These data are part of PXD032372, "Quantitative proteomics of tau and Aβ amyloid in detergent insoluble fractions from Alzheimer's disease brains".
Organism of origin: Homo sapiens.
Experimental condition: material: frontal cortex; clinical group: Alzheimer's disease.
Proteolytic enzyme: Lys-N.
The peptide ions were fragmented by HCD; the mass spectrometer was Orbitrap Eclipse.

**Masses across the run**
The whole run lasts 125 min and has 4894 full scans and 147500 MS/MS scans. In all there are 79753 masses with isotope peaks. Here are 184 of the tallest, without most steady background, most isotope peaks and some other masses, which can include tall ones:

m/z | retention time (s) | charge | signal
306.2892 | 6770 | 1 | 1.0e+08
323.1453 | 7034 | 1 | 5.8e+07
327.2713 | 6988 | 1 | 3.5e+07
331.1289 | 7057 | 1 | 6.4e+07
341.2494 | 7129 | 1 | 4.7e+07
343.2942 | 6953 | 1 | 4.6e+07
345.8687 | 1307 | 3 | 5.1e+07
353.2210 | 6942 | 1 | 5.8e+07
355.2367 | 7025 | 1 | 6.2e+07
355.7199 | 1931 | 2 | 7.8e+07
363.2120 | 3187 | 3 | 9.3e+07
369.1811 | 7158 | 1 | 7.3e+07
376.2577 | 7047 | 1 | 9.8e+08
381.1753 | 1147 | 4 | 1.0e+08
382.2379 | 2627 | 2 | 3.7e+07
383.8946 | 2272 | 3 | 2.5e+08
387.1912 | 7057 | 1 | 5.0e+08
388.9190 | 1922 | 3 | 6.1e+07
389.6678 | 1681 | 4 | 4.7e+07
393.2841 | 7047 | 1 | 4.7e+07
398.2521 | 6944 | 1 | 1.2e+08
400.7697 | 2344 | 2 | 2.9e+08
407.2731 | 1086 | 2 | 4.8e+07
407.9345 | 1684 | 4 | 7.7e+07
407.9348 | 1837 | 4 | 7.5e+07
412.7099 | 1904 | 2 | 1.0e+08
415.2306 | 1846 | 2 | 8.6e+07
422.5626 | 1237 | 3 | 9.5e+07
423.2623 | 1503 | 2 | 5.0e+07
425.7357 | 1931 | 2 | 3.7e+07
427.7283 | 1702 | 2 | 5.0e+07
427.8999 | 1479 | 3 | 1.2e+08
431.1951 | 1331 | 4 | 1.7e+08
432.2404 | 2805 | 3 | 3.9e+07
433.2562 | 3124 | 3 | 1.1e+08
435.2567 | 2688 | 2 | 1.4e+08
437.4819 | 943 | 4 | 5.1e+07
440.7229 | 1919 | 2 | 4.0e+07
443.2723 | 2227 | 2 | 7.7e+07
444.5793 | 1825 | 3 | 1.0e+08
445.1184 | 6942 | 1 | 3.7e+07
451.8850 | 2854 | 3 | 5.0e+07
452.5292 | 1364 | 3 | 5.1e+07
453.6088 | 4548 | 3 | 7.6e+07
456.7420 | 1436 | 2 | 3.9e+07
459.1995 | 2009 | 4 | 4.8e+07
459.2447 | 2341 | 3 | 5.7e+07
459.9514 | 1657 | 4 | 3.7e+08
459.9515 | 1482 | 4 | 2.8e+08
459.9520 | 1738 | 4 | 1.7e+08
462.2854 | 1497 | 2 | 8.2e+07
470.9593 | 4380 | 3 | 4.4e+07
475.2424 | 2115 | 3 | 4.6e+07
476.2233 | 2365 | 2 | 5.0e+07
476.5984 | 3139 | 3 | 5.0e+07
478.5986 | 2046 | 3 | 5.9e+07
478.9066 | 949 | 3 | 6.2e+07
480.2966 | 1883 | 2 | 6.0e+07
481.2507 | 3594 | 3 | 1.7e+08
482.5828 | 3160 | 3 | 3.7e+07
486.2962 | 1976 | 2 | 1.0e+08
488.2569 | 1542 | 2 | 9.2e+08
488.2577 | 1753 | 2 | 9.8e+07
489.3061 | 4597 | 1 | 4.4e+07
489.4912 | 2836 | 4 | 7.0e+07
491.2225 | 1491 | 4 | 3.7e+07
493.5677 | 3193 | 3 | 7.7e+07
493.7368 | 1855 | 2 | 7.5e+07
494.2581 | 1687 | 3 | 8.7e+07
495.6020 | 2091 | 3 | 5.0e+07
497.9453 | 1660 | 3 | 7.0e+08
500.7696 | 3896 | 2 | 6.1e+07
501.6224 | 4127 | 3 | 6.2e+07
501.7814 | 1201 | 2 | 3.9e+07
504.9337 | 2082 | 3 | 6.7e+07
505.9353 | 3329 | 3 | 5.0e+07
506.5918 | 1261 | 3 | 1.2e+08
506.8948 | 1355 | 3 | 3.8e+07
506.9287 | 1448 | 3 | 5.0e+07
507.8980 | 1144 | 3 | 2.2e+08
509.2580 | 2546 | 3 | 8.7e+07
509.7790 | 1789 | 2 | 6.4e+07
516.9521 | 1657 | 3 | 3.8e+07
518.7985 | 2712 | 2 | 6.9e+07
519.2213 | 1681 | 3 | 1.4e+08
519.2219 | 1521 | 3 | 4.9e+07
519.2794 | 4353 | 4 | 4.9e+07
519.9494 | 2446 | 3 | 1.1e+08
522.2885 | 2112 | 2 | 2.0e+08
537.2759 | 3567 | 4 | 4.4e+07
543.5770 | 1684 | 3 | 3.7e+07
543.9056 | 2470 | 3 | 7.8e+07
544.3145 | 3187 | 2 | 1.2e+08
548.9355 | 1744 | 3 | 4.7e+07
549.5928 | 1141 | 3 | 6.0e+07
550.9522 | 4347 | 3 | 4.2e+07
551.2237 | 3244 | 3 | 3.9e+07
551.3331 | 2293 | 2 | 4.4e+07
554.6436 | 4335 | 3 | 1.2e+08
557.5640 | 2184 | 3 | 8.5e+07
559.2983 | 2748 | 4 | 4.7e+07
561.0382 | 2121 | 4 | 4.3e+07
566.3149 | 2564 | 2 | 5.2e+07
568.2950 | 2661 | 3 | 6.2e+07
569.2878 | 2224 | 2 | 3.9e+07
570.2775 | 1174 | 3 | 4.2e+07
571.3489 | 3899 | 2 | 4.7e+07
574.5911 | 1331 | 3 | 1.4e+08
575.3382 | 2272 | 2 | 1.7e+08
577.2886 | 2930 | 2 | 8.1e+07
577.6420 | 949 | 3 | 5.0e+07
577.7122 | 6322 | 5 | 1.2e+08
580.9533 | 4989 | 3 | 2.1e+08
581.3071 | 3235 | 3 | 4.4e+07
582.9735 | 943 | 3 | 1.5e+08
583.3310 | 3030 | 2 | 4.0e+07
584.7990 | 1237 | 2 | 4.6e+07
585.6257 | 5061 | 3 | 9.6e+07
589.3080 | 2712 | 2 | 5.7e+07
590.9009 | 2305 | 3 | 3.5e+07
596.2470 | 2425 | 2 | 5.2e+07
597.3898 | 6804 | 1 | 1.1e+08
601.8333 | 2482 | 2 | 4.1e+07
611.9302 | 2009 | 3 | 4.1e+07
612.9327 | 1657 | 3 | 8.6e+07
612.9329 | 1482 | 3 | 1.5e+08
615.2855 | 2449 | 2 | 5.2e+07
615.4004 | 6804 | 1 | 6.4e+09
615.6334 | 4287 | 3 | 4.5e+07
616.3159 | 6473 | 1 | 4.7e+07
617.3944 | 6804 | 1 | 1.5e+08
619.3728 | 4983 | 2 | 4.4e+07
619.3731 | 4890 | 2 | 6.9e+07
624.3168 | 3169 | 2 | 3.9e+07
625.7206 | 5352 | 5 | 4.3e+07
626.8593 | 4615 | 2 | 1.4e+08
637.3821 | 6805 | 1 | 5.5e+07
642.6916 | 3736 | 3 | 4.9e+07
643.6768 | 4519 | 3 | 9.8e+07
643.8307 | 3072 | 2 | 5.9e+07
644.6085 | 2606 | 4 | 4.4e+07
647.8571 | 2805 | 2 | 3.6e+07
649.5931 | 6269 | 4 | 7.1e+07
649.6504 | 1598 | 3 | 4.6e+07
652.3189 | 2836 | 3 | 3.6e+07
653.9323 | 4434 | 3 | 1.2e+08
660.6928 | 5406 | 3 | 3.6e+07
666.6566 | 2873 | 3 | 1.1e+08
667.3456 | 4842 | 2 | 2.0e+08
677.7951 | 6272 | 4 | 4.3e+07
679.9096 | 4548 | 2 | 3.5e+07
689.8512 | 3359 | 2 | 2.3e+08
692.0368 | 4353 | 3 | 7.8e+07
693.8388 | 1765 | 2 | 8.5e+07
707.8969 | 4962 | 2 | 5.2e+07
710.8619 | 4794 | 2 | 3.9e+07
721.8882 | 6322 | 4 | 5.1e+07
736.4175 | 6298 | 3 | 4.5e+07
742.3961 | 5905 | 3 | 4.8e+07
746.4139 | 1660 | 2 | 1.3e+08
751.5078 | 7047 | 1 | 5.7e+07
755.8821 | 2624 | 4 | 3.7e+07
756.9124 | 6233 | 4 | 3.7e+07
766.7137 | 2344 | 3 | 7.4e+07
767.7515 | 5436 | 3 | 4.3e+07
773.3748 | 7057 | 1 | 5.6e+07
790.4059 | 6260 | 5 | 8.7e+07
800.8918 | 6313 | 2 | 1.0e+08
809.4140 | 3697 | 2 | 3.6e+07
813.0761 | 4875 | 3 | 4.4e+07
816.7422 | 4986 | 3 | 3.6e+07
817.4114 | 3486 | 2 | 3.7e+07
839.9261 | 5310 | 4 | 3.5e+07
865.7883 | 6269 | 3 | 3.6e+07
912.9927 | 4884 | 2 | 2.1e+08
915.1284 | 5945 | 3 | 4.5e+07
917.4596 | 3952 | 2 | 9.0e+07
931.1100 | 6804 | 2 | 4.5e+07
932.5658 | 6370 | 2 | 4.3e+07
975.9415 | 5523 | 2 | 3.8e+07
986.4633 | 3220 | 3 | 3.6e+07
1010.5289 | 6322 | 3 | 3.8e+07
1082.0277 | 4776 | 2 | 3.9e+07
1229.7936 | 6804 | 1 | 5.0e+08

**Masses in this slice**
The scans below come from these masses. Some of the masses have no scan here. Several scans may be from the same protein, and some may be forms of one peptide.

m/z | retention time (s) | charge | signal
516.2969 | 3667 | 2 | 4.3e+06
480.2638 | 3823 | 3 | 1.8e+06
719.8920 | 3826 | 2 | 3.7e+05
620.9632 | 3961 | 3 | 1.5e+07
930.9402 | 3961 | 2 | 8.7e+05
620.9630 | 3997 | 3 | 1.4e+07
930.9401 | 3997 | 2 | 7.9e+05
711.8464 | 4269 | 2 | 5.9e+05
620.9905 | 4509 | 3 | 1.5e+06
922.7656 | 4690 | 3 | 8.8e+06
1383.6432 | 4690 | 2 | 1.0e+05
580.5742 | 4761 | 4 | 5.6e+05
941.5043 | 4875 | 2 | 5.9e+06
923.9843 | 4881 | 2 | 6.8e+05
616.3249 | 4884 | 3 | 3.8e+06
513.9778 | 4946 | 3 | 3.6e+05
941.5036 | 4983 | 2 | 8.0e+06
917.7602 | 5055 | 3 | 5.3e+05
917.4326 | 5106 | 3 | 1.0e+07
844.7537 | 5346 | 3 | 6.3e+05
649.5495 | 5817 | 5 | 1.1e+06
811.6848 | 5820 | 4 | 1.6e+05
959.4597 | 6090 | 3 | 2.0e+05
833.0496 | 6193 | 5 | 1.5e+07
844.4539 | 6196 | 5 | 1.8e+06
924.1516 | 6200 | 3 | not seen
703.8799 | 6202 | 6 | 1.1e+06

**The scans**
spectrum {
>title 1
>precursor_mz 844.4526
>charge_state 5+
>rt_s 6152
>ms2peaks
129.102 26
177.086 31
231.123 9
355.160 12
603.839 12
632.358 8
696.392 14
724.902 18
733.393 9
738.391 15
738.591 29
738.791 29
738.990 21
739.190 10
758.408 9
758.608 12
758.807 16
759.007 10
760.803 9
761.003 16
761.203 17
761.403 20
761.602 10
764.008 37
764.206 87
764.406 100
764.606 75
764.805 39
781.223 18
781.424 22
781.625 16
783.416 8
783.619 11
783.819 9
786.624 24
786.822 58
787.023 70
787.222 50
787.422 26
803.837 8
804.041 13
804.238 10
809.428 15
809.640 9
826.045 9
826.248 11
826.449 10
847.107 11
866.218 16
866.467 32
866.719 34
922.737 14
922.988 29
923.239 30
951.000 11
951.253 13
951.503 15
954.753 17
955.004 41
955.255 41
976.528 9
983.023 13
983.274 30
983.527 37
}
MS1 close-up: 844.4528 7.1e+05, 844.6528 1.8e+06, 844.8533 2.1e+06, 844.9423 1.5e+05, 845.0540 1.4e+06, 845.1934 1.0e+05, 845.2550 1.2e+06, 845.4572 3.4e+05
Annotation: y2 +TG (177.086), b10++ (603.839), b12++ +LE (724.902)
Best candidate: KH(+57.02)VPRAVFVDLEPTVIDEVRTGTYRQLFHPEQLITG (0.15); alternatively KHVPRAVFVDLEPTVIDEVRTGTYRQLFH(+57.02)PEQLITG (0.10); alternatively KHVPRAVFVD(+57.02)LEPTVIDEVRTGTYRQLFHPEQLITG (0.05)
Localization is not certain.
Source protein: Tubulin alpha-1A chain (TUBA1A, Q71U36) (or a close relative), if the peptide is right

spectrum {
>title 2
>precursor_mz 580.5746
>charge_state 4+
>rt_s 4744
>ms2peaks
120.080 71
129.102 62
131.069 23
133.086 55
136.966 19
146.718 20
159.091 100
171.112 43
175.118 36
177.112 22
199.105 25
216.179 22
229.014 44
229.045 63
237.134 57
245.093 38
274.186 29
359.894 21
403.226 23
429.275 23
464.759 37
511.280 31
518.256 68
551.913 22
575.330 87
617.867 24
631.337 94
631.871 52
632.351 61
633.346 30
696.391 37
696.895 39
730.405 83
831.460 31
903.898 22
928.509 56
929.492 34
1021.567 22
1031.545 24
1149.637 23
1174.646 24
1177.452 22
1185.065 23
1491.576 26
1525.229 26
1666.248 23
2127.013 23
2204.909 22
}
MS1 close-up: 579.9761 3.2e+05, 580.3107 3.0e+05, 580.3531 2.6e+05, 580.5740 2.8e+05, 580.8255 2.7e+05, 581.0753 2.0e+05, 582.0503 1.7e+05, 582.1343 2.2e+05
Annotation: y1 +R (175.118), y2 +V (274.186), y3 +E (403.226), y4 +D (518.256), y5 +I (631.337), y6 +V (730.405), y7 +T (831.460), y8 +P (928.509), y8++ (464.759), y16++ (929.492), b10 (1149.637), b10++ (575.330), b11++ +L (631.871), b12++ +E (696.391), internal AV (171.112), internal PT (199.105), internal HV (237.134), imm(F) (120.080), b12++ 13C (696.895)
Best candidate: KHVPRAVFVDLEPTVIDEVR (0.99)
Source protein: Tubulin alpha-1A chain (TUBA1A, Q71U36) (or a close relative)

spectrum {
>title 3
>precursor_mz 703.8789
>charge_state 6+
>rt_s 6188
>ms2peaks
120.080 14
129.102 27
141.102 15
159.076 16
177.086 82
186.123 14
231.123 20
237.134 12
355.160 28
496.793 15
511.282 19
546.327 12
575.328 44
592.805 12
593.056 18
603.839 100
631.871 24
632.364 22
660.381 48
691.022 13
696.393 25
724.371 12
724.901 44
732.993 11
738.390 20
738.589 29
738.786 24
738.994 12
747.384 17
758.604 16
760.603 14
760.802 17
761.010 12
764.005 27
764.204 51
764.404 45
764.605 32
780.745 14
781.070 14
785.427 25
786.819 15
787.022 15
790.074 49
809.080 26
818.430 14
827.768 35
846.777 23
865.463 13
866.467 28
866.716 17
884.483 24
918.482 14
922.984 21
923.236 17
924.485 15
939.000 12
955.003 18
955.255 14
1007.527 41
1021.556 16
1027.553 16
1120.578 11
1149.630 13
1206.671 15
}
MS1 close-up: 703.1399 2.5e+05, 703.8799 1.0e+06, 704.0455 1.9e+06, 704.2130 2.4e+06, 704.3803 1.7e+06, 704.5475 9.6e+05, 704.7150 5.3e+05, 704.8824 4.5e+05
Annotation: y2 +TG (177.086), b8++ (496.793), b9++ +V (546.327), b10 +D (1206.671), b10++ (603.839), b11++ +L (660.381), b12++ +E (724.901), y2-H2O (159.076), internal PEQ (355.160), imm(F) (120.080)
Best candidate: KH(+57.02)VPRAVFVDLEPTVIDEVRTGTYRQLFHPEQLITG (0.15); alternatively K(+57.02)HVPRAVFVDLEPTVIDEVRTGTYRQLFHPEQLITG (0.15)
Localization is not certain.
Source protein: Tubulin alpha-1A chain (TUBA1A, Q71U36) (or a close relative), if the peptide is right

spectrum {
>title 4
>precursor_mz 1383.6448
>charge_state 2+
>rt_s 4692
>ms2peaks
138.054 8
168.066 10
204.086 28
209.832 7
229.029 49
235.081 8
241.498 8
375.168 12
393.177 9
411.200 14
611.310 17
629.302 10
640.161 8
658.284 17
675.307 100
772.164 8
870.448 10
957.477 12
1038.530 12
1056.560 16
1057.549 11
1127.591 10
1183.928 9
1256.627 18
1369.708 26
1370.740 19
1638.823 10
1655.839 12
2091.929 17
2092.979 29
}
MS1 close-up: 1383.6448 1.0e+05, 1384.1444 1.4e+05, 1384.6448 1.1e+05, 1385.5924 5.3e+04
Annotation: y3 +QM(+15.99)V (393.177), y6 +PAN (675.307), b5 (629.302), b7 +QL (870.448), b8 +S (957.477), b10 +VA (1127.591), b11 +E (1256.627), b12 +I (1369.708), b15 +TNA (1655.839), y3-H2O (375.168), y6-CH4SO (611.310), y6-NH3 (658.284), b9-H2O (1038.530), b15-NH3 (1638.823), internal PANQ (411.200)
Best candidate: KAYHEQLSVAEITNAC(+57.02)FEPANQM(+15.99)V (0.90)
Source protein: Tubulin alpha-1A chain (TUBA1A, Q71U36) (or a close relative)

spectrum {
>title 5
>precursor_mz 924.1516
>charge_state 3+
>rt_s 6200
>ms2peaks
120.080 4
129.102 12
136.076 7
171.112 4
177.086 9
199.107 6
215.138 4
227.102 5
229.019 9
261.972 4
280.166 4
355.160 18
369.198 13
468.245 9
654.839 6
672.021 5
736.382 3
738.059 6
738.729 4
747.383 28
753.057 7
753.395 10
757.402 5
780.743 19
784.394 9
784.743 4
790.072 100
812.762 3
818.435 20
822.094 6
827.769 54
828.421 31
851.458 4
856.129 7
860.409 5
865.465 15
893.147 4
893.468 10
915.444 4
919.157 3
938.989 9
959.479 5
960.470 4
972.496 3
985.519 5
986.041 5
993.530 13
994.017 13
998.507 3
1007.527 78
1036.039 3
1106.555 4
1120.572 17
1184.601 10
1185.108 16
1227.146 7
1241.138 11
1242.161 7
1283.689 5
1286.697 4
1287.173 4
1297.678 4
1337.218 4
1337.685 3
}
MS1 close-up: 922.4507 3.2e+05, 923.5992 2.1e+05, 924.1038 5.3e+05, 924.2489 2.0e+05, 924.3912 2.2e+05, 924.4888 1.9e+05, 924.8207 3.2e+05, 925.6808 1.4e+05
Annotation: y2 +TG (177.086), y7 (757.402), y22++ (1286.697), y23++ +T (1337.218), b2 +PT (199.107), b15++ (865.465), b16++ +F (938.989), b17++ +H (1007.527), b19++ +PE (1120.572), b20++ +Q (1184.601), b21++ +L (1241.138), b22++ +I (1297.678), b3-H2O (280.166), b7-H2O (736.382), b8-NH3 (893.468), b9-H2O (993.530), b17-H2O++ (998.507), a2 (171.112), internal PEQ (355.160), internal PEQL (468.245), imm(F) (120.080), imm(Y) (136.076), b20++ 13C (1185.108)
Best candidate: PTVIDEVRTGTYRQLFHPEQLITG (0.90)
Source protein: Tubulin alpha-1A chain (TUBA1A, Q71U36) (or a close relative)

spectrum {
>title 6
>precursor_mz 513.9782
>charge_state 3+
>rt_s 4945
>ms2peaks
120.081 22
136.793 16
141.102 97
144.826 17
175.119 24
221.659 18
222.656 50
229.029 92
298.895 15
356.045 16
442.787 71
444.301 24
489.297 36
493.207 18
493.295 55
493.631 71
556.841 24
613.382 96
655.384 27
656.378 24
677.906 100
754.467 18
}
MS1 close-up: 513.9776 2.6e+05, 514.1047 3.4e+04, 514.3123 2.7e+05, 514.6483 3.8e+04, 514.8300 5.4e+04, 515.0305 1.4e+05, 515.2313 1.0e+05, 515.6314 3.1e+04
Annotation: y1 +R (175.119), y3 +RI (444.301), y3++ (222.656), y7++ (442.787), y9++ +ID (556.841), y10++ +I (613.382), y11++ +E (677.906), y5-NH3 (655.384), y6-NH3 (754.467)
Best candidate: GKEIIDLVLDRIR (0.99)
Source protein: Tubulin alpha-1A chain (TUBA1A, Q71U36) (or a close relative)

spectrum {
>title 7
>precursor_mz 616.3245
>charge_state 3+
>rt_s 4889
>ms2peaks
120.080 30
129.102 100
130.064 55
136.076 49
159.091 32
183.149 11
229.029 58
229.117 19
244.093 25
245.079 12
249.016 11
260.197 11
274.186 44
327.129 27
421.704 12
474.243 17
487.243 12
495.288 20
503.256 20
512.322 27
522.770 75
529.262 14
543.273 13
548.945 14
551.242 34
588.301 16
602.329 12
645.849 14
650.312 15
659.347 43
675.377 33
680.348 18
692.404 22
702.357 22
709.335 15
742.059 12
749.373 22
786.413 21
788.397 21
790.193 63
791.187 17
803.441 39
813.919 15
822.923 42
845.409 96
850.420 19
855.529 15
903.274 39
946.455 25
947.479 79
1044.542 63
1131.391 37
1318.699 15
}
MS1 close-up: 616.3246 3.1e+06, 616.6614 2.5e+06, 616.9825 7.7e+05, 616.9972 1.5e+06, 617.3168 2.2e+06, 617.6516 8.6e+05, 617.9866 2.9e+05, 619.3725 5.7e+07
Annotation: y6 (551.242), y7 +V (650.312), y8 +V (749.373), y9 +T (850.420), y10 +P (947.479), y11 +P (1044.542), b5 (512.322), b6 +Y (675.377), b7 +Q (803.441), b16++ (822.923), b5-NH3 (495.288), b7-NH3 (786.413), b16-H2O++ (813.919), imm(Y) (136.076)
Best candidate: KVGINYQPPTVVPGGDLA, carrying a sodium ion in place of a proton (+21.982 Da) at an undetermined site (0.90)
Source protein: Tubulin alpha-1A chain (TUBA1A, Q71U36) (or a close relative)

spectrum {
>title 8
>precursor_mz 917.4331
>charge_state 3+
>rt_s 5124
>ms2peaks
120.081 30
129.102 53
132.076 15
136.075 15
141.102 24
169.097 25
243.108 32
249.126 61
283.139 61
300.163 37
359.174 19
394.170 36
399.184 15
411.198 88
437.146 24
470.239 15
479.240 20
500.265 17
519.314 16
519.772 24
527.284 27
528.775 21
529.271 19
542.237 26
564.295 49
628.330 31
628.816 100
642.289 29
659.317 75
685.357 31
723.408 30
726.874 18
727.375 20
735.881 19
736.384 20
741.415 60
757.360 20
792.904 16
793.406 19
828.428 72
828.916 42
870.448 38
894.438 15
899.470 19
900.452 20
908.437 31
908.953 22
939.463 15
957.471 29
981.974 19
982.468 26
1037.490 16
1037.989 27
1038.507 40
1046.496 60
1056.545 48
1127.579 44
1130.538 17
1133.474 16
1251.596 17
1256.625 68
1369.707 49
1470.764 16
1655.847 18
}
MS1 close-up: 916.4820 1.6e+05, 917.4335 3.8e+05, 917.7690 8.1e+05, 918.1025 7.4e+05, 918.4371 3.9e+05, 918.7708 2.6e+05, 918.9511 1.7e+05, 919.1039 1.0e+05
Compared with scan 4, the neutral mass is about 16.00 Da lighter. Recurring here: that scan's b7, b8, b10, b11, b12 and b15. Shifted by that mass: that scan's y6 to 659.317.
Annotation: y2 +MV (249.126), y6 (659.317), b4 (500.265), b6 +EQ (757.360), b7 +L (870.448), b8 +S (957.471), b8++ (479.240), b9 +V (1056.545), b9++ (528.775), b10 +A (1127.579), b10++ (564.295), b11 +E (1256.625), b11++ (628.816), b12 +I (1369.707), b12++ (685.357), b13 +T (1470.764), b13++ (735.881), b14++ +N (792.904), b15 +A (1655.847), b15++ (828.428), b16++ +C(+57.02) (908.437), b17++ +F (981.974), b18++ +E (1046.496), b20++ +PA (1130.538), b22++ +NQ (1251.596), y3-H2O (359.174), y6-NH3 (642.289), b8-H2O (939.463), b8-H2O++ (470.239), b9-H2O++ (519.772), b13-H2O++ (726.874), b13-NH3++ (727.375), b18-H2O++ (1037.490), b18-NH3++ (1037.989), internal PA-CO (141.102), internal PA (169.097), internal NQ (243.108), internal PAN (283.139), internal PANQ (411.198), internal C(+57.02)FE (437.146), internal PANQM (542.237), imm(F) (120.081), imm(Y) (136.075), b13++ 13C (736.384), b14++ 13C (793.406), b17++ 13C (982.468)
Best candidate: KAYHEQLSVAEITNAC(+57.02)FEPANQMV (0.99)
Source protein: Tubulin alpha-1A chain (TUBA1A, Q71U36) (or a close relative)

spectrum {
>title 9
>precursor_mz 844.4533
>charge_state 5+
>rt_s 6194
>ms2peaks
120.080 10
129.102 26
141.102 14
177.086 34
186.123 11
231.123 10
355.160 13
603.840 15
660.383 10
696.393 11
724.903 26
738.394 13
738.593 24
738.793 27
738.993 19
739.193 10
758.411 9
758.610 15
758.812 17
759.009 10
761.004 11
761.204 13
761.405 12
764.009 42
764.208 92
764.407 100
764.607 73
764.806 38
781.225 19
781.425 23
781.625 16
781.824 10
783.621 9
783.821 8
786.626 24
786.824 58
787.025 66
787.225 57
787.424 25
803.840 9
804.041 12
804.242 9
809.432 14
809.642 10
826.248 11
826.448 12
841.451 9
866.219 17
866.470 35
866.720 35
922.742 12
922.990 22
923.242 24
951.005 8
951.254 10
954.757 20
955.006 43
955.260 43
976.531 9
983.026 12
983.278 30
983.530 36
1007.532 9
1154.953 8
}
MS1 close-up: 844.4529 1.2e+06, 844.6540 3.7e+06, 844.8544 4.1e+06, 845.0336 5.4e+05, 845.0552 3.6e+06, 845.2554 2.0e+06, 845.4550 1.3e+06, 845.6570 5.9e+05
Annotation: y2 +TG (177.086), b10++ (603.840), b11++ +L (660.383), b12++ +E (724.903), imm(F) (120.080)
Best candidate: KH(+57.02)VPRAVFVDLEPTVIDEVRTGTYRQLFHPEQLITG (0.15); alternatively KHVPRAVFVD(+57.02)LEPTVIDEVRTGTYRQLFHPEQLITG (0.05); alternatively K(+57.02)HVPRAVFVDLEPTVIDEVRTGTYRQLFHPEQLITG (0.05); alternatively (+57.02)-KHVPRAVFVDLEPTVIDEVRTGTYRQLFHPEQLITG (0.05)
Localization is not certain.
Source protein: Tubulin alpha-1A chain (TUBA1A, Q71U36) (or a close relative), if the peptide is right

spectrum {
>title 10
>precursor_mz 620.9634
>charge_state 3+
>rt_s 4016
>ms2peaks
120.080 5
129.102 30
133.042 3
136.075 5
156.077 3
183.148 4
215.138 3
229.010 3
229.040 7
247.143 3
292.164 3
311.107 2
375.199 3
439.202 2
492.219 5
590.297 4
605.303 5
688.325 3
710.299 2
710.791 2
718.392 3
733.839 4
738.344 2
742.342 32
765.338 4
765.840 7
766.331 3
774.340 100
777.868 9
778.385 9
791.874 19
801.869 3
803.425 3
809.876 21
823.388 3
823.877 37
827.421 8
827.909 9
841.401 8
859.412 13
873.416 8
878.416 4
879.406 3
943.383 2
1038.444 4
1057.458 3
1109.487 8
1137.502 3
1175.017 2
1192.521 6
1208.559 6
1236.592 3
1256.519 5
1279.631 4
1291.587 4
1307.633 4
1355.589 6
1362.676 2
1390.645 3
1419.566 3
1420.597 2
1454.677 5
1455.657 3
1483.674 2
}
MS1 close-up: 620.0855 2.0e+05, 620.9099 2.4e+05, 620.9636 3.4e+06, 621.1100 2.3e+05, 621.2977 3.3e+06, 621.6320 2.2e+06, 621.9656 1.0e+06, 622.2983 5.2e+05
Annotation: y2 +VP (215.138), b2 +KY (292.164), b3 +M(+15.99) (439.202), b7 (943.383), b10++ +LYR (688.325), b12++ +GD (774.340), b13++ +V (823.877), b14++ +V (873.416), b4-H2O (492.219), b8-H2O (1038.444), b12-CH4SO (1483.674), b12-H2O++ (765.338), b12-NH3++ (765.840), imm(C(cam)) (133.042), imm(Y) (136.075)
Best candidate: KYM(+15.99)AC(+57.02)C(+57.02)LLYRGDVVP (0.98)
Source protein: Tubulin alpha-1A chain (TUBA1A, Q71U36) (or a close relative)

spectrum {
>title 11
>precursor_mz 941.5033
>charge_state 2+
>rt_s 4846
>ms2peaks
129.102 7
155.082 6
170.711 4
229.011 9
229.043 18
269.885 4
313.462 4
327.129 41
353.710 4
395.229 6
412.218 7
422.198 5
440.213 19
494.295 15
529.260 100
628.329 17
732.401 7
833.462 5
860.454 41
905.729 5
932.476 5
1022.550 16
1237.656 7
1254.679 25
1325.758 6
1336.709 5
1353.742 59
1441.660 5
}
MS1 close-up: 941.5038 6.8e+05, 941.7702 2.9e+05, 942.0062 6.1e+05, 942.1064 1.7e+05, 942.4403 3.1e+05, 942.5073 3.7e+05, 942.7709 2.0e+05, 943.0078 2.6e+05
Annotation: no assignments
Best candidate: no peptide assigned

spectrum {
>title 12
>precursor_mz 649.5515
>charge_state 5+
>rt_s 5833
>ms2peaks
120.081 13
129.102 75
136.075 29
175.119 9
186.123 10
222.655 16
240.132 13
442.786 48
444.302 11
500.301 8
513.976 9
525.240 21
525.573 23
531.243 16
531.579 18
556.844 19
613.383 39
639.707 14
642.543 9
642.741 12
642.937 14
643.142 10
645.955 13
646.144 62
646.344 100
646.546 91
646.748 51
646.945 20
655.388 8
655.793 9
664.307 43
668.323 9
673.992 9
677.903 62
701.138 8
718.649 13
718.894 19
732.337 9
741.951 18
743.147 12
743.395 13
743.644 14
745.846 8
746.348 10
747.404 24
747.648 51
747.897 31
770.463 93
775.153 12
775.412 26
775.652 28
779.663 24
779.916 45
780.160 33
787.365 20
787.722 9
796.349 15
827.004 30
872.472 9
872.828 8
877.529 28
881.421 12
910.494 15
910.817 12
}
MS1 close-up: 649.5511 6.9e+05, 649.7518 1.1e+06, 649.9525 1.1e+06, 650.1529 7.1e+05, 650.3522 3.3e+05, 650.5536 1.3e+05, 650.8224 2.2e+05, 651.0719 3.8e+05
Against scan 6, the neutral mass is about 1703.81 Da heavier. The peaks in common include that scan's y1, y3, y3++, y7++, y9++, y10++ and y11++.
Annotation: y1 +R (175.119), y3 +RI (444.302), y3++ (222.655), y7++ (442.786), y8++ +D (500.301), y9++ +I (556.844), y10++ +I (613.383), y11++ +E (677.903), y12++ +K (741.951), y13++ +G (770.463), y13+++ (513.976), y14++ +I (827.004), y15++ +T (877.529), y16+++ +Y (639.707), y23+++ (910.494), b12++ (664.307), b13++ +Y (745.846), b14+++ +T (531.243), b16++ +IG (881.421), y5-NH3 (655.388), b2-H2O (240.132), b12-NH3++ (655.793), b14-H2O++ (787.365), parent-NH3^5 (646.144), internal GK (186.123), imm(Y) (136.075), b14+++ 13C (531.579), parent-NH3^5 13C (646.344), parent-NH3^5 13C2 (646.546), parent-NH3^5 13C3 (646.748), b13++ 13C (746.348)
Best candidate: KEDAANNYARGHYTIGKEIIDLVLDRIR (0.99)
Source protein: Tubulin alpha-1A chain (TUBA1A, Q71U36) (or a close relative)

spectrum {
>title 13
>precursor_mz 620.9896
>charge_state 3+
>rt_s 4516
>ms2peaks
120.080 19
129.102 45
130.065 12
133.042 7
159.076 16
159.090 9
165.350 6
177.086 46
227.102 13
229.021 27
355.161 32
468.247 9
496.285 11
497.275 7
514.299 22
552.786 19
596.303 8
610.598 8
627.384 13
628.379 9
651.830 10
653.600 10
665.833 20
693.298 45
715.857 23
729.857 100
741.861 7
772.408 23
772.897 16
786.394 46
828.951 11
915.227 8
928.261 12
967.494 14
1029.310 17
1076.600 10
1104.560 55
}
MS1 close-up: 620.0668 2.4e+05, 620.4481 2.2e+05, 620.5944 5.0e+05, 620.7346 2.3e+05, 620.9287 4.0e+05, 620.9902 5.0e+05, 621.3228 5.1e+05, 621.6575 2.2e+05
Compared with scan 5, this peptide measures about 909.49 Da lighter. Recurring here: that scan's y2. Shifted by that mass, divided by the ion's charge: scan 5's b17++ to 552.786 (b9++ here), b19++ to 665.833 (b11++ here), b20++ to 729.857 (b12++ here), b21++ to 786.394 (b13++ here).
Annotation: y2 +TG (177.086), b2 +TG (159.076), b8 (967.494), b9 +H (1104.560), b9++ (552.786), b11++ +PE (665.833), b12++ +Q (729.857), b13++ +L (786.394), internal PE (227.102), internal PEQ (355.161), internal PEQL (468.247), imm(F) (120.080)
Best candidate: TGTYRQLFHPEQLITG (0.90)
Source protein: Tubulin alpha-1A chain (TUBA1A, Q71U36) (or a close relative)

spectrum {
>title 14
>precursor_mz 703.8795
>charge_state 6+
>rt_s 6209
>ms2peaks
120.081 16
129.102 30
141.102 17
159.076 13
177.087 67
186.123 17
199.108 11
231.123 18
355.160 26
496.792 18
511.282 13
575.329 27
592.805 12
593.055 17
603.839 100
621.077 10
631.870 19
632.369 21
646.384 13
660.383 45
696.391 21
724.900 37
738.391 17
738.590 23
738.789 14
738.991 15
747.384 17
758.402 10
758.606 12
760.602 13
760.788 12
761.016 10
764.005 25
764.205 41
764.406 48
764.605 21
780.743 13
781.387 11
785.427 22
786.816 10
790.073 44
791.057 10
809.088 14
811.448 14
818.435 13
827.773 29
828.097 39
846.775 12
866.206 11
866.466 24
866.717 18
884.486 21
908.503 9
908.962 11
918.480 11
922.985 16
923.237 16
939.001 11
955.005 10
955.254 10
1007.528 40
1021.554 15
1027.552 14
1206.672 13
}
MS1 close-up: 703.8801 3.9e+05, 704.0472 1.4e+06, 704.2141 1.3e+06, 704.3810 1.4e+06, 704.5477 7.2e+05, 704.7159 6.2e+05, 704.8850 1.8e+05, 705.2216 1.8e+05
Annotation: y2 +TG (177.087), b8++ (496.792), b10 +VD (1206.672), b10++ (603.839), b11++ +L (660.383), b12++ +E (724.900), y2-H2O (159.076), internal PEQ (355.160), imm(F) (120.081)
Best candidate: KH(+57.02)VPRAVFVDLEPTVIDEVRTGTYRQLFHPEQLITG (0.15); alternatively K(+57.02)HVPRAVFVDLEPTVIDEVRTGTYRQLFHPEQLITG (0.10); alternatively (+57.02)-KHVPRAVFVDLEPTVIDEVRTGTYRQLFHPEQLITG (0.05)
Localization is not certain.
Source protein: Tubulin alpha-1A chain (TUBA1A, Q71U36) (or a close relative), if the peptide is right

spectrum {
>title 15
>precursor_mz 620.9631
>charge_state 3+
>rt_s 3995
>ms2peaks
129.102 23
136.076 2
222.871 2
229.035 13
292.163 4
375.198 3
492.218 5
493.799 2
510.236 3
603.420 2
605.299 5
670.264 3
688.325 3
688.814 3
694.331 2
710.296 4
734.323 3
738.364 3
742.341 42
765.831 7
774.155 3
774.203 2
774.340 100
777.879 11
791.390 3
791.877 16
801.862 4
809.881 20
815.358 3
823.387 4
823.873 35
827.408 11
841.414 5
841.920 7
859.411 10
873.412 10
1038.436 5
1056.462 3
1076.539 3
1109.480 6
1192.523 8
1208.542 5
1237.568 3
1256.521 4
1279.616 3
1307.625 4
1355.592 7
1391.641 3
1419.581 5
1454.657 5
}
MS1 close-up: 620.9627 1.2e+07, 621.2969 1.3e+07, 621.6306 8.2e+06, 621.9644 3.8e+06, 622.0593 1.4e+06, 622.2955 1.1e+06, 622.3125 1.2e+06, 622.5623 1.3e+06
The same precursor as scan 10 and at about the same time. Recurring here: scan 10's b2, b12++, b13++ and b14++.
Annotation: b2 +KY (292.163), b4 +M(+15.99)A (510.236), b5 +C(+57.02) (670.264), b8 +C(+57.02)LL (1056.462), b12++ (774.340), b13++ +V (823.873), b14++ +V (873.412), b3-CH4SO (375.198), b12-NH3++ (765.831), b13-NH3++ (815.358), internal YRGD (492.218), imm(Y) (136.076)
Best candidate: KYM(+15.99)AC(+57.02)C(+57.02)LLYRGDVVP (0.99)
Source protein: Tubulin alpha-1A chain (TUBA1A, Q71U36) (or a close relative)

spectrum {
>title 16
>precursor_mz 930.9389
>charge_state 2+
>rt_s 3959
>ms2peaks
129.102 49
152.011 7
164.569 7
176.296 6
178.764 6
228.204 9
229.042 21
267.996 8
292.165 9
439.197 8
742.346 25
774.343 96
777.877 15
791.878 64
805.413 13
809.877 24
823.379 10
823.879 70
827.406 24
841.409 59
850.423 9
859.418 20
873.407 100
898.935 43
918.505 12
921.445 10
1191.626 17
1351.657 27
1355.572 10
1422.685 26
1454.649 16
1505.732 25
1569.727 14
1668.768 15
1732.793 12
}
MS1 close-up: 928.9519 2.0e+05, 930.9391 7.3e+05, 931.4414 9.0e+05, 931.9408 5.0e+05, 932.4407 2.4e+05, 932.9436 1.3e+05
The same neutral mass as scan 15, at another charge. Recurring here: that scan's b2, b12++, b13++ and b14++.
Annotation: y7 (805.413), y8 +L (918.505), y10 +C(+57.02)L (1191.626), y11 +C(+57.02) (1351.657), y12 +A (1422.685), y13 +M(+15.99) (1569.727), y14 +Y (1732.793), b2 +KY (292.165), b3 +M(+15.99) (439.197), b12++ (774.343), b13++ +V (823.879), b14++ +V (873.407), y13-CH4SO (1505.732)
Best candidate: KYM(+15.99)AC(+57.02)C(+57.02)LLYRGDVVP (0.99)
Source protein: Tubulin alpha-1A chain (TUBA1A, Q71U36) (or a close relative)

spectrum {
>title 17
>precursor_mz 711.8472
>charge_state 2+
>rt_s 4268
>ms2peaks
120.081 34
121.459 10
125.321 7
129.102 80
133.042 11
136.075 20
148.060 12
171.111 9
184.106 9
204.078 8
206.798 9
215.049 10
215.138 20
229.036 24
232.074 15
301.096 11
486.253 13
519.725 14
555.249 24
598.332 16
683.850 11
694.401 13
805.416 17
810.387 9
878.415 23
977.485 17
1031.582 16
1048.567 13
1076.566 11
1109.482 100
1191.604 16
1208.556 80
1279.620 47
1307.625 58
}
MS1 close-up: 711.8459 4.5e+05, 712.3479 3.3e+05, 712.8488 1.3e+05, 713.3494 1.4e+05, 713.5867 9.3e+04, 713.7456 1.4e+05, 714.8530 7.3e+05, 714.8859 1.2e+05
Against scan 16, the neutral mass is about 438.18 Da lighter. Shared peaks include scan 16's y7 and y10. Shifted by that mass, divided by the ion's charge: scan 16's b12++ to 555.249 (b9++ here).
Annotation: y2 +VP (215.138), y5 +GDV (486.253), y7 +YR (805.416), y9 +LL (1031.582), y10 +C(+57.02) (1191.604), b2 +AC(+57.02) (232.074), b9 (1109.482), b9++ (555.249), b10 +V (1208.556), b11 +V (1307.625), a2 (204.078), a11 (1279.620), imm(C(cam)) (133.042), imm(Y) (136.075)
Best candidate: AC(+57.02)C(+57.02)LLYRGDVVP (0.99)
Source protein: Tubulin alpha-1A chain (TUBA1A, Q71U36) (or a close relative)

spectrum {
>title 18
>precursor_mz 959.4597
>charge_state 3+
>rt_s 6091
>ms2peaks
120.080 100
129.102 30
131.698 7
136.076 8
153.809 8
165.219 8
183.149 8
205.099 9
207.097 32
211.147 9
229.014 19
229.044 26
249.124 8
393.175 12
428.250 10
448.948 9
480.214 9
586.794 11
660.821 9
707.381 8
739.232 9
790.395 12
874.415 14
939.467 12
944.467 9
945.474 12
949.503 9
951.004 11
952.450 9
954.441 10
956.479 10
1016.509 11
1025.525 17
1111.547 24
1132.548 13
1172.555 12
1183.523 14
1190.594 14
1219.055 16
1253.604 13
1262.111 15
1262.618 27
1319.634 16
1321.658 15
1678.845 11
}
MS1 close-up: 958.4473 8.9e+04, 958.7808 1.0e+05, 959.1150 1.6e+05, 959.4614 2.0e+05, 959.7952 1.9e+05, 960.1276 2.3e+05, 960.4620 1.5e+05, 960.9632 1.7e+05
Annotation: y2 +TS (207.097), b4 (428.250), b8 (874.415), b11 +LQG (1172.555), b11++ (586.794), b12 +F (1319.634), b15 +LVF (1678.845), b18++ +HSF (1025.525), b25++ (1262.111), y4-H2O (393.175), y5-H2O (480.214), b18-H2O++ (1016.509), b25-NH3++ (1253.604), internal GF (205.099), internal FT (249.124), imm(F) (120.080), b25++ 13C (1262.618)
Best candidate: KLADQC(+57.02)TGLQGFLVFHSFGGGTGSGFTS (0.90)
Source protein: Tubulin alpha-1A chain (TUBA1A, Q71U36) (or a close relative)

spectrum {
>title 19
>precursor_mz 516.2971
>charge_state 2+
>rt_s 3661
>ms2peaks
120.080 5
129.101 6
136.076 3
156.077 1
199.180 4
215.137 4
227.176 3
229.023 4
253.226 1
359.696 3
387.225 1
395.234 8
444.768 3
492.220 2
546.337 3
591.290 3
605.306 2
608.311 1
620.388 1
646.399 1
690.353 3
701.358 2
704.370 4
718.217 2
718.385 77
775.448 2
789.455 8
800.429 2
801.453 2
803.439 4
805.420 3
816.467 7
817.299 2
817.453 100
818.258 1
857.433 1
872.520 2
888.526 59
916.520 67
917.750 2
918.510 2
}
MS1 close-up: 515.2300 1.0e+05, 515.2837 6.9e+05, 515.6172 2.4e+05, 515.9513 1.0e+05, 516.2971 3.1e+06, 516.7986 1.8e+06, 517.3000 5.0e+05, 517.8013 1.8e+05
Against scan 17, this peptide measures about 391.10 Da lighter. Recurring here: that scan's y2 and y7. Shifted by that mass, divided by the ion's charge: that scan's b9 to 718.385 (b6 here), b9++ to 359.696 (b6++ here), b10 to 817.453 (b7 here), b11 to 916.520 (b8 here).
Annotation: y2 +VP (215.137), y7 (805.420), b2 +LL (227.176), b4 +YR (546.337), b6 +GD (718.385), b6++ (359.696), b7 +V (817.453), b8 +V (916.520), b6-NH3 (701.358), b7-NH3 (800.429), a2 (199.180), a7 (789.455), a8 (888.526), internal YRGD (492.220), imm(Y) (136.076)
Best candidate: LLYRGDVVP (0.99)
Source protein: Tubulin alpha-1A chain (TUBA1A, Q71U36) (or a close relative)

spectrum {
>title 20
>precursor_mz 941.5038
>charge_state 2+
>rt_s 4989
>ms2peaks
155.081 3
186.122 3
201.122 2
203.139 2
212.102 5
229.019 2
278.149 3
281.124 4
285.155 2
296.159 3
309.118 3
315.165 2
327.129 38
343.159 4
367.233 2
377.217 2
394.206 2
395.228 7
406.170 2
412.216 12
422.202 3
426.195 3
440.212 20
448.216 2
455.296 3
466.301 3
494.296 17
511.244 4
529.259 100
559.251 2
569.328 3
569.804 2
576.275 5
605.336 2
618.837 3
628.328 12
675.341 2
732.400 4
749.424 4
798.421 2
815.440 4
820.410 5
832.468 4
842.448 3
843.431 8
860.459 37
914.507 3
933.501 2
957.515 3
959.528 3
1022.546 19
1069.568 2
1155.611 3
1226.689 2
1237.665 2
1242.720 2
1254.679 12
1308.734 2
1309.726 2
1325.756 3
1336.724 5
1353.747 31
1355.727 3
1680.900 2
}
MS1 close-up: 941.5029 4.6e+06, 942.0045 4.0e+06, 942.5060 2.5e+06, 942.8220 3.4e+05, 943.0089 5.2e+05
Annotation: y2 +LA (203.139), y6 (529.259), y7 +V (628.328), y11 (1022.546), b1 +(+57.02)-K (186.122), b4 +VGI (455.296), b6 +NY (732.400), b7 +Q (860.459), b8 +P (957.515), b10 +PT (1155.611), b11 +V (1254.679), b12 +V (1353.747), y6-H2O (511.244), b7-H2O (842.448), b7-NH3 (843.431), b11-H2O++ (618.837), b12-NH3 (1336.724), a7 (832.468), a11 (1226.689), a12 (1325.756), internal PG (155.081), internal TV (201.122), internal PGG (212.102), internal PPT-H2O (278.149), internal GIN (285.155), internal PPT (296.159), internal PGGD (327.129), internal GGDL (343.159), internal PPTV (395.228), internal NYQ (406.170), internal PGGDL (440.212), internal GINY (448.216), internal PPTVV (494.296)
Best candidate: (+57.02)-KVGINYQPPTVVPGGDLA (0.55); alternatively K(+57.02)VGINYQPPTVVPGGDLA (0.35)
Localization is not certain.
Source protein: Tubulin alpha-1A chain (TUBA1A, Q71U36) (or a close relative)

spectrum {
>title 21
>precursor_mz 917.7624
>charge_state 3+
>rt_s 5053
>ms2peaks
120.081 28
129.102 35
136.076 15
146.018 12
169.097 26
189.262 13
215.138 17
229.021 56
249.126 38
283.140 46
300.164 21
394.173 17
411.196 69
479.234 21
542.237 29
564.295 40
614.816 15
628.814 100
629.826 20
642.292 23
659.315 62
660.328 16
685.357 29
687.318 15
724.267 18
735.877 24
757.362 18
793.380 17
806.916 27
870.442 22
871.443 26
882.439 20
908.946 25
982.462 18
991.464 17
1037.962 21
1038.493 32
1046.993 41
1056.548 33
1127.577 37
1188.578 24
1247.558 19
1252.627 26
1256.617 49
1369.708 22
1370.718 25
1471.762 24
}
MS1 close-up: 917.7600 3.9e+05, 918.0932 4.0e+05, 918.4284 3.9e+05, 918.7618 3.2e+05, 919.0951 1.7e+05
Compared with scan 8, the neutral mass is about 0.99 Da heavier. Shared peaks include scan 8's b10++, b11, b11++, b12, b12++, b13++, y2 and y6. Moved by the same mass, divided by the ion's charge: scan 8's b17++ to 982.462, b18++ to 1046.993.
Annotation: y2 +MV (249.126), y6 (659.315), b6 (757.362), b7 +L (870.442), b8++ +S (479.234), b9 +V (1056.548), b10 +A (1127.577), b10++ (564.295), b11 +E (1256.617), b11++ (628.814), b12 +I (1369.708), b12++ (685.357), b13++ +T (735.877), b17++ (982.462), b18++ +E (1046.993), y6-NH3 (642.292), b18-H2O++ (1037.962), internal PA (169.097), internal IT (215.138), internal PAN (283.140), internal PANQ (411.196), internal PANQM (542.237), imm(F) (120.081), imm(Y) (136.076), b12 13C (1370.718)
Best candidate: KAYHEQLSVAEITN(+0.98)AC(+57.02)FEPANQMV (0.98)
Source protein: Tubulin alpha-1A chain (TUBA1A, Q71U36) (or a close relative)

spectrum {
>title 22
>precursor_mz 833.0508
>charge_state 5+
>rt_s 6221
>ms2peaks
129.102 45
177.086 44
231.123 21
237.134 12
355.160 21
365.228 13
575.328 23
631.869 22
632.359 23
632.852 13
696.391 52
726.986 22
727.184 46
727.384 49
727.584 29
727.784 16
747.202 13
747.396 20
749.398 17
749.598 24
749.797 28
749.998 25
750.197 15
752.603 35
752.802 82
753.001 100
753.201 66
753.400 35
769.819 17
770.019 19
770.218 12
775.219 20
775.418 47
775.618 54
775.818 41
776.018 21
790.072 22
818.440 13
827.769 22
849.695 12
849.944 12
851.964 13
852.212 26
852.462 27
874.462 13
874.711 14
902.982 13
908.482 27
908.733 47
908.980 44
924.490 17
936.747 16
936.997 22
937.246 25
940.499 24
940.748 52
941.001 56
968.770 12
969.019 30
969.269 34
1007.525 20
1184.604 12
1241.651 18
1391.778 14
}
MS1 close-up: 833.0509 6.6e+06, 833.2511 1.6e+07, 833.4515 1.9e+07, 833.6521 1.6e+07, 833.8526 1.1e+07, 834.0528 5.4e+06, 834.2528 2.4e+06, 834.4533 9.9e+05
Against scan 2, the neutral mass is about 1841.95 Da heavier. The peaks in common include that scan's b10++, b11++ and b12++.
Annotation: y2 +TG (177.086), b3 +KHV (365.228), b10++ (575.328), b11++ +L (631.869), b12 +E (1391.778), b12++ (696.391), b24+++ (908.482)
Best candidate: KHVPRAVFVDLEPTVIDEVRTGTYRQLFHPEQLITG (0.60)
Source protein: Tubulin alpha-1A chain (TUBA1A, Q71U36) (or a close relative), if the peptide is right

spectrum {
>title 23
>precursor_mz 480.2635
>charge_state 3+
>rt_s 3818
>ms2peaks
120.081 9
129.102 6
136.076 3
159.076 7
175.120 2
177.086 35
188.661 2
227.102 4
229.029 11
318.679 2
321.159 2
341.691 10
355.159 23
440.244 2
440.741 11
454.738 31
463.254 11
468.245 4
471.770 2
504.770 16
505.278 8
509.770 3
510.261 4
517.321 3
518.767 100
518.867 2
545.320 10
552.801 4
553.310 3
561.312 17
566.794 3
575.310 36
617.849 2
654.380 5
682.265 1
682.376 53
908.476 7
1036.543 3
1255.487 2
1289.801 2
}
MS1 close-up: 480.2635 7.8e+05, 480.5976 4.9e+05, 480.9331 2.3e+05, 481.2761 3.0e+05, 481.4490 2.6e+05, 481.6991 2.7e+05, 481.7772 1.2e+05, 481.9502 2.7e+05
Against scan 13, the neutral mass is about 422.18 Da lighter. Recurring here: scan 13's y2. Moved by the same mass, divided by the ion's charge: scan 13's b8 to 545.320 (b4 here), b9 to 682.376 (b5 here), b9++ to 341.691 (b5++ here), b11++ to 454.738 (b7++ here), b12++ to 518.767 (b8++ here).
Annotation: y2 +TG (177.086), b4 (545.320), b5 +H (682.376), b5++ (341.691), b7 +PE (908.476), b7++ (454.738), b8++ +Q (518.767), b9++ +L (575.310), y2-H2O (159.076), b9-NH3++ (566.794), a4 (517.321), a5 (654.380), internal PE (227.102), internal PEQ (355.159), internal PEQL (468.245), imm(F) (120.081)
Best candidate: RQLFHPEQLITG (0.90); alternatively RQIFHPEQLITG (0.10)
The sequence fits with Ile and with Leu.
Source protein: Tubulin alpha-1A chain (TUBA1A, Q71U36) (or a close relative)

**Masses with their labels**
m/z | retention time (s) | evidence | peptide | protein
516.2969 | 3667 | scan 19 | LLYRGDVVP | TUBA1A (or a close relative)
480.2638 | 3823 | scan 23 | RQLFHPEQLITG | TUBA1A (or a close relative)
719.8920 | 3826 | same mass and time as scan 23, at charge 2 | RQLFHPEQLITG | TUBA1A (or a close relative)
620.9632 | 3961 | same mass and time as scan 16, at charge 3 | KYM(+15.99)AC(+57.02)C(+57.02)LLYRGDVVP | TUBA1A (or a close relative)
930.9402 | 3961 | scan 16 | KYM(+15.99)AC(+57.02)C(+57.02)LLYRGDVVP | TUBA1A (or a close relative)
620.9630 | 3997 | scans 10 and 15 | KYM(+15.99)AC(+57.02)C(+57.02)LLYRGDVVP | TUBA1A (or a close relative)
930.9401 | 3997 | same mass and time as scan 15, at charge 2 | KYM(+15.99)AC(+57.02)C(+57.02)LLYRGDVVP | TUBA1A (or a close relative)
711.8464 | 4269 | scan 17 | AC(+57.02)C(+57.02)LLYRGDVVP | TUBA1A (or a close relative)
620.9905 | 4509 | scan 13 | TGTYRQLFHPEQLITG | TUBA1A (or a close relative)
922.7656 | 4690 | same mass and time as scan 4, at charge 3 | KAYHEQLSVAEITNAC(+57.02)FEPANQM(+15.99)V | TUBA1A (or a close relative)
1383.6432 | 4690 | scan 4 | KAYHEQLSVAEITNAC(+57.02)FEPANQM(+15.99)V | TUBA1A (or a close relative)
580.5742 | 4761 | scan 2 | KHVPRAVFVDLEPTVIDEVR | TUBA1A (or a close relative)
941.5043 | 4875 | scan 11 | no label | -
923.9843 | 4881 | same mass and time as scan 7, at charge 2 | KVGINYQPPTVVPGGDLA with a sodium ion in place of a proton (+21.982 Da) (unlocalised) | TUBA1A (or a close relative)
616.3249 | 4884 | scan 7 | KVGINYQPPTVVPGGDLA plus a sodium ion in place of a proton (+21.982 Da), site not determined | TUBA1A (or a close relative)
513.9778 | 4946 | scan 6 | GKEIIDLVLDRIR | TUBA1A (or a close relative)
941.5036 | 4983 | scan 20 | (+57.02)-KVGINYQPPTVVPGGDLA (site uncertain) | TUBA1A (or a close relative)
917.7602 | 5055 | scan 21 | KAYHEQLSVAEITN(+0.98)AC(+57.02)FEPANQMV | TUBA1A (or a close relative)
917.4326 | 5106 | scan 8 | KAYHEQLSVAEITNAC(+57.02)FEPANQMV | TUBA1A (or a close relative)
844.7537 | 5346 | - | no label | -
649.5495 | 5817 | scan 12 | KEDAANNYARGHYTIGKEIIDLVLDRIR | TUBA1A (or a close relative)
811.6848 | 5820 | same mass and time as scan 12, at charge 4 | KEDAANNYARGHYTIGKEIIDLVLDRIR | TUBA1A (or a close relative)
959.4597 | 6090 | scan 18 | KLADQC(+57.02)TGLQGFLVFHSFGGGTGSGFTS | TUBA1A (or a close relative)
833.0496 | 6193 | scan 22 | KHVPRAVFVDLEPTVIDEVRTGTYRQLFHPEQLITG (uncertain) | TUBA1A (or a close relative), if the peptide is right
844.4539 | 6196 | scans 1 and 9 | KH(+57.02)VPRAVFVDLEPTVIDEVRTGTYRQLFHPEQLITG (only a guess) | TUBA1A (or a close relative), if the peptide is right
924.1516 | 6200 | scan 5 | PTVIDEVRTGTYRQLFHPEQLITG | TUBA1A (or a close relative)
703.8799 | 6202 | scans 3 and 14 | KH(+57.02)VPRAVFVDLEPTVIDEVRTGTYRQLFHPEQLITG (only a guess) | TUBA1A (or a close relative), if the peptide is right

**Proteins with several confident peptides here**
- Scans 2, 4, 5, 6, 7, 8, 10, 12, 13, 15, 16, 17, 18, 19, 20, 21 and 23: 12 peptides of Tubulin alpha-1A chain (TUBA1A, Q71U36). These scans cover residues 60-151, 280-303, 311-325 and 352-369 of its 451 residues. Each could also come from a close relative. Scans 1, 3, 9, 14 and 22 may belong here too.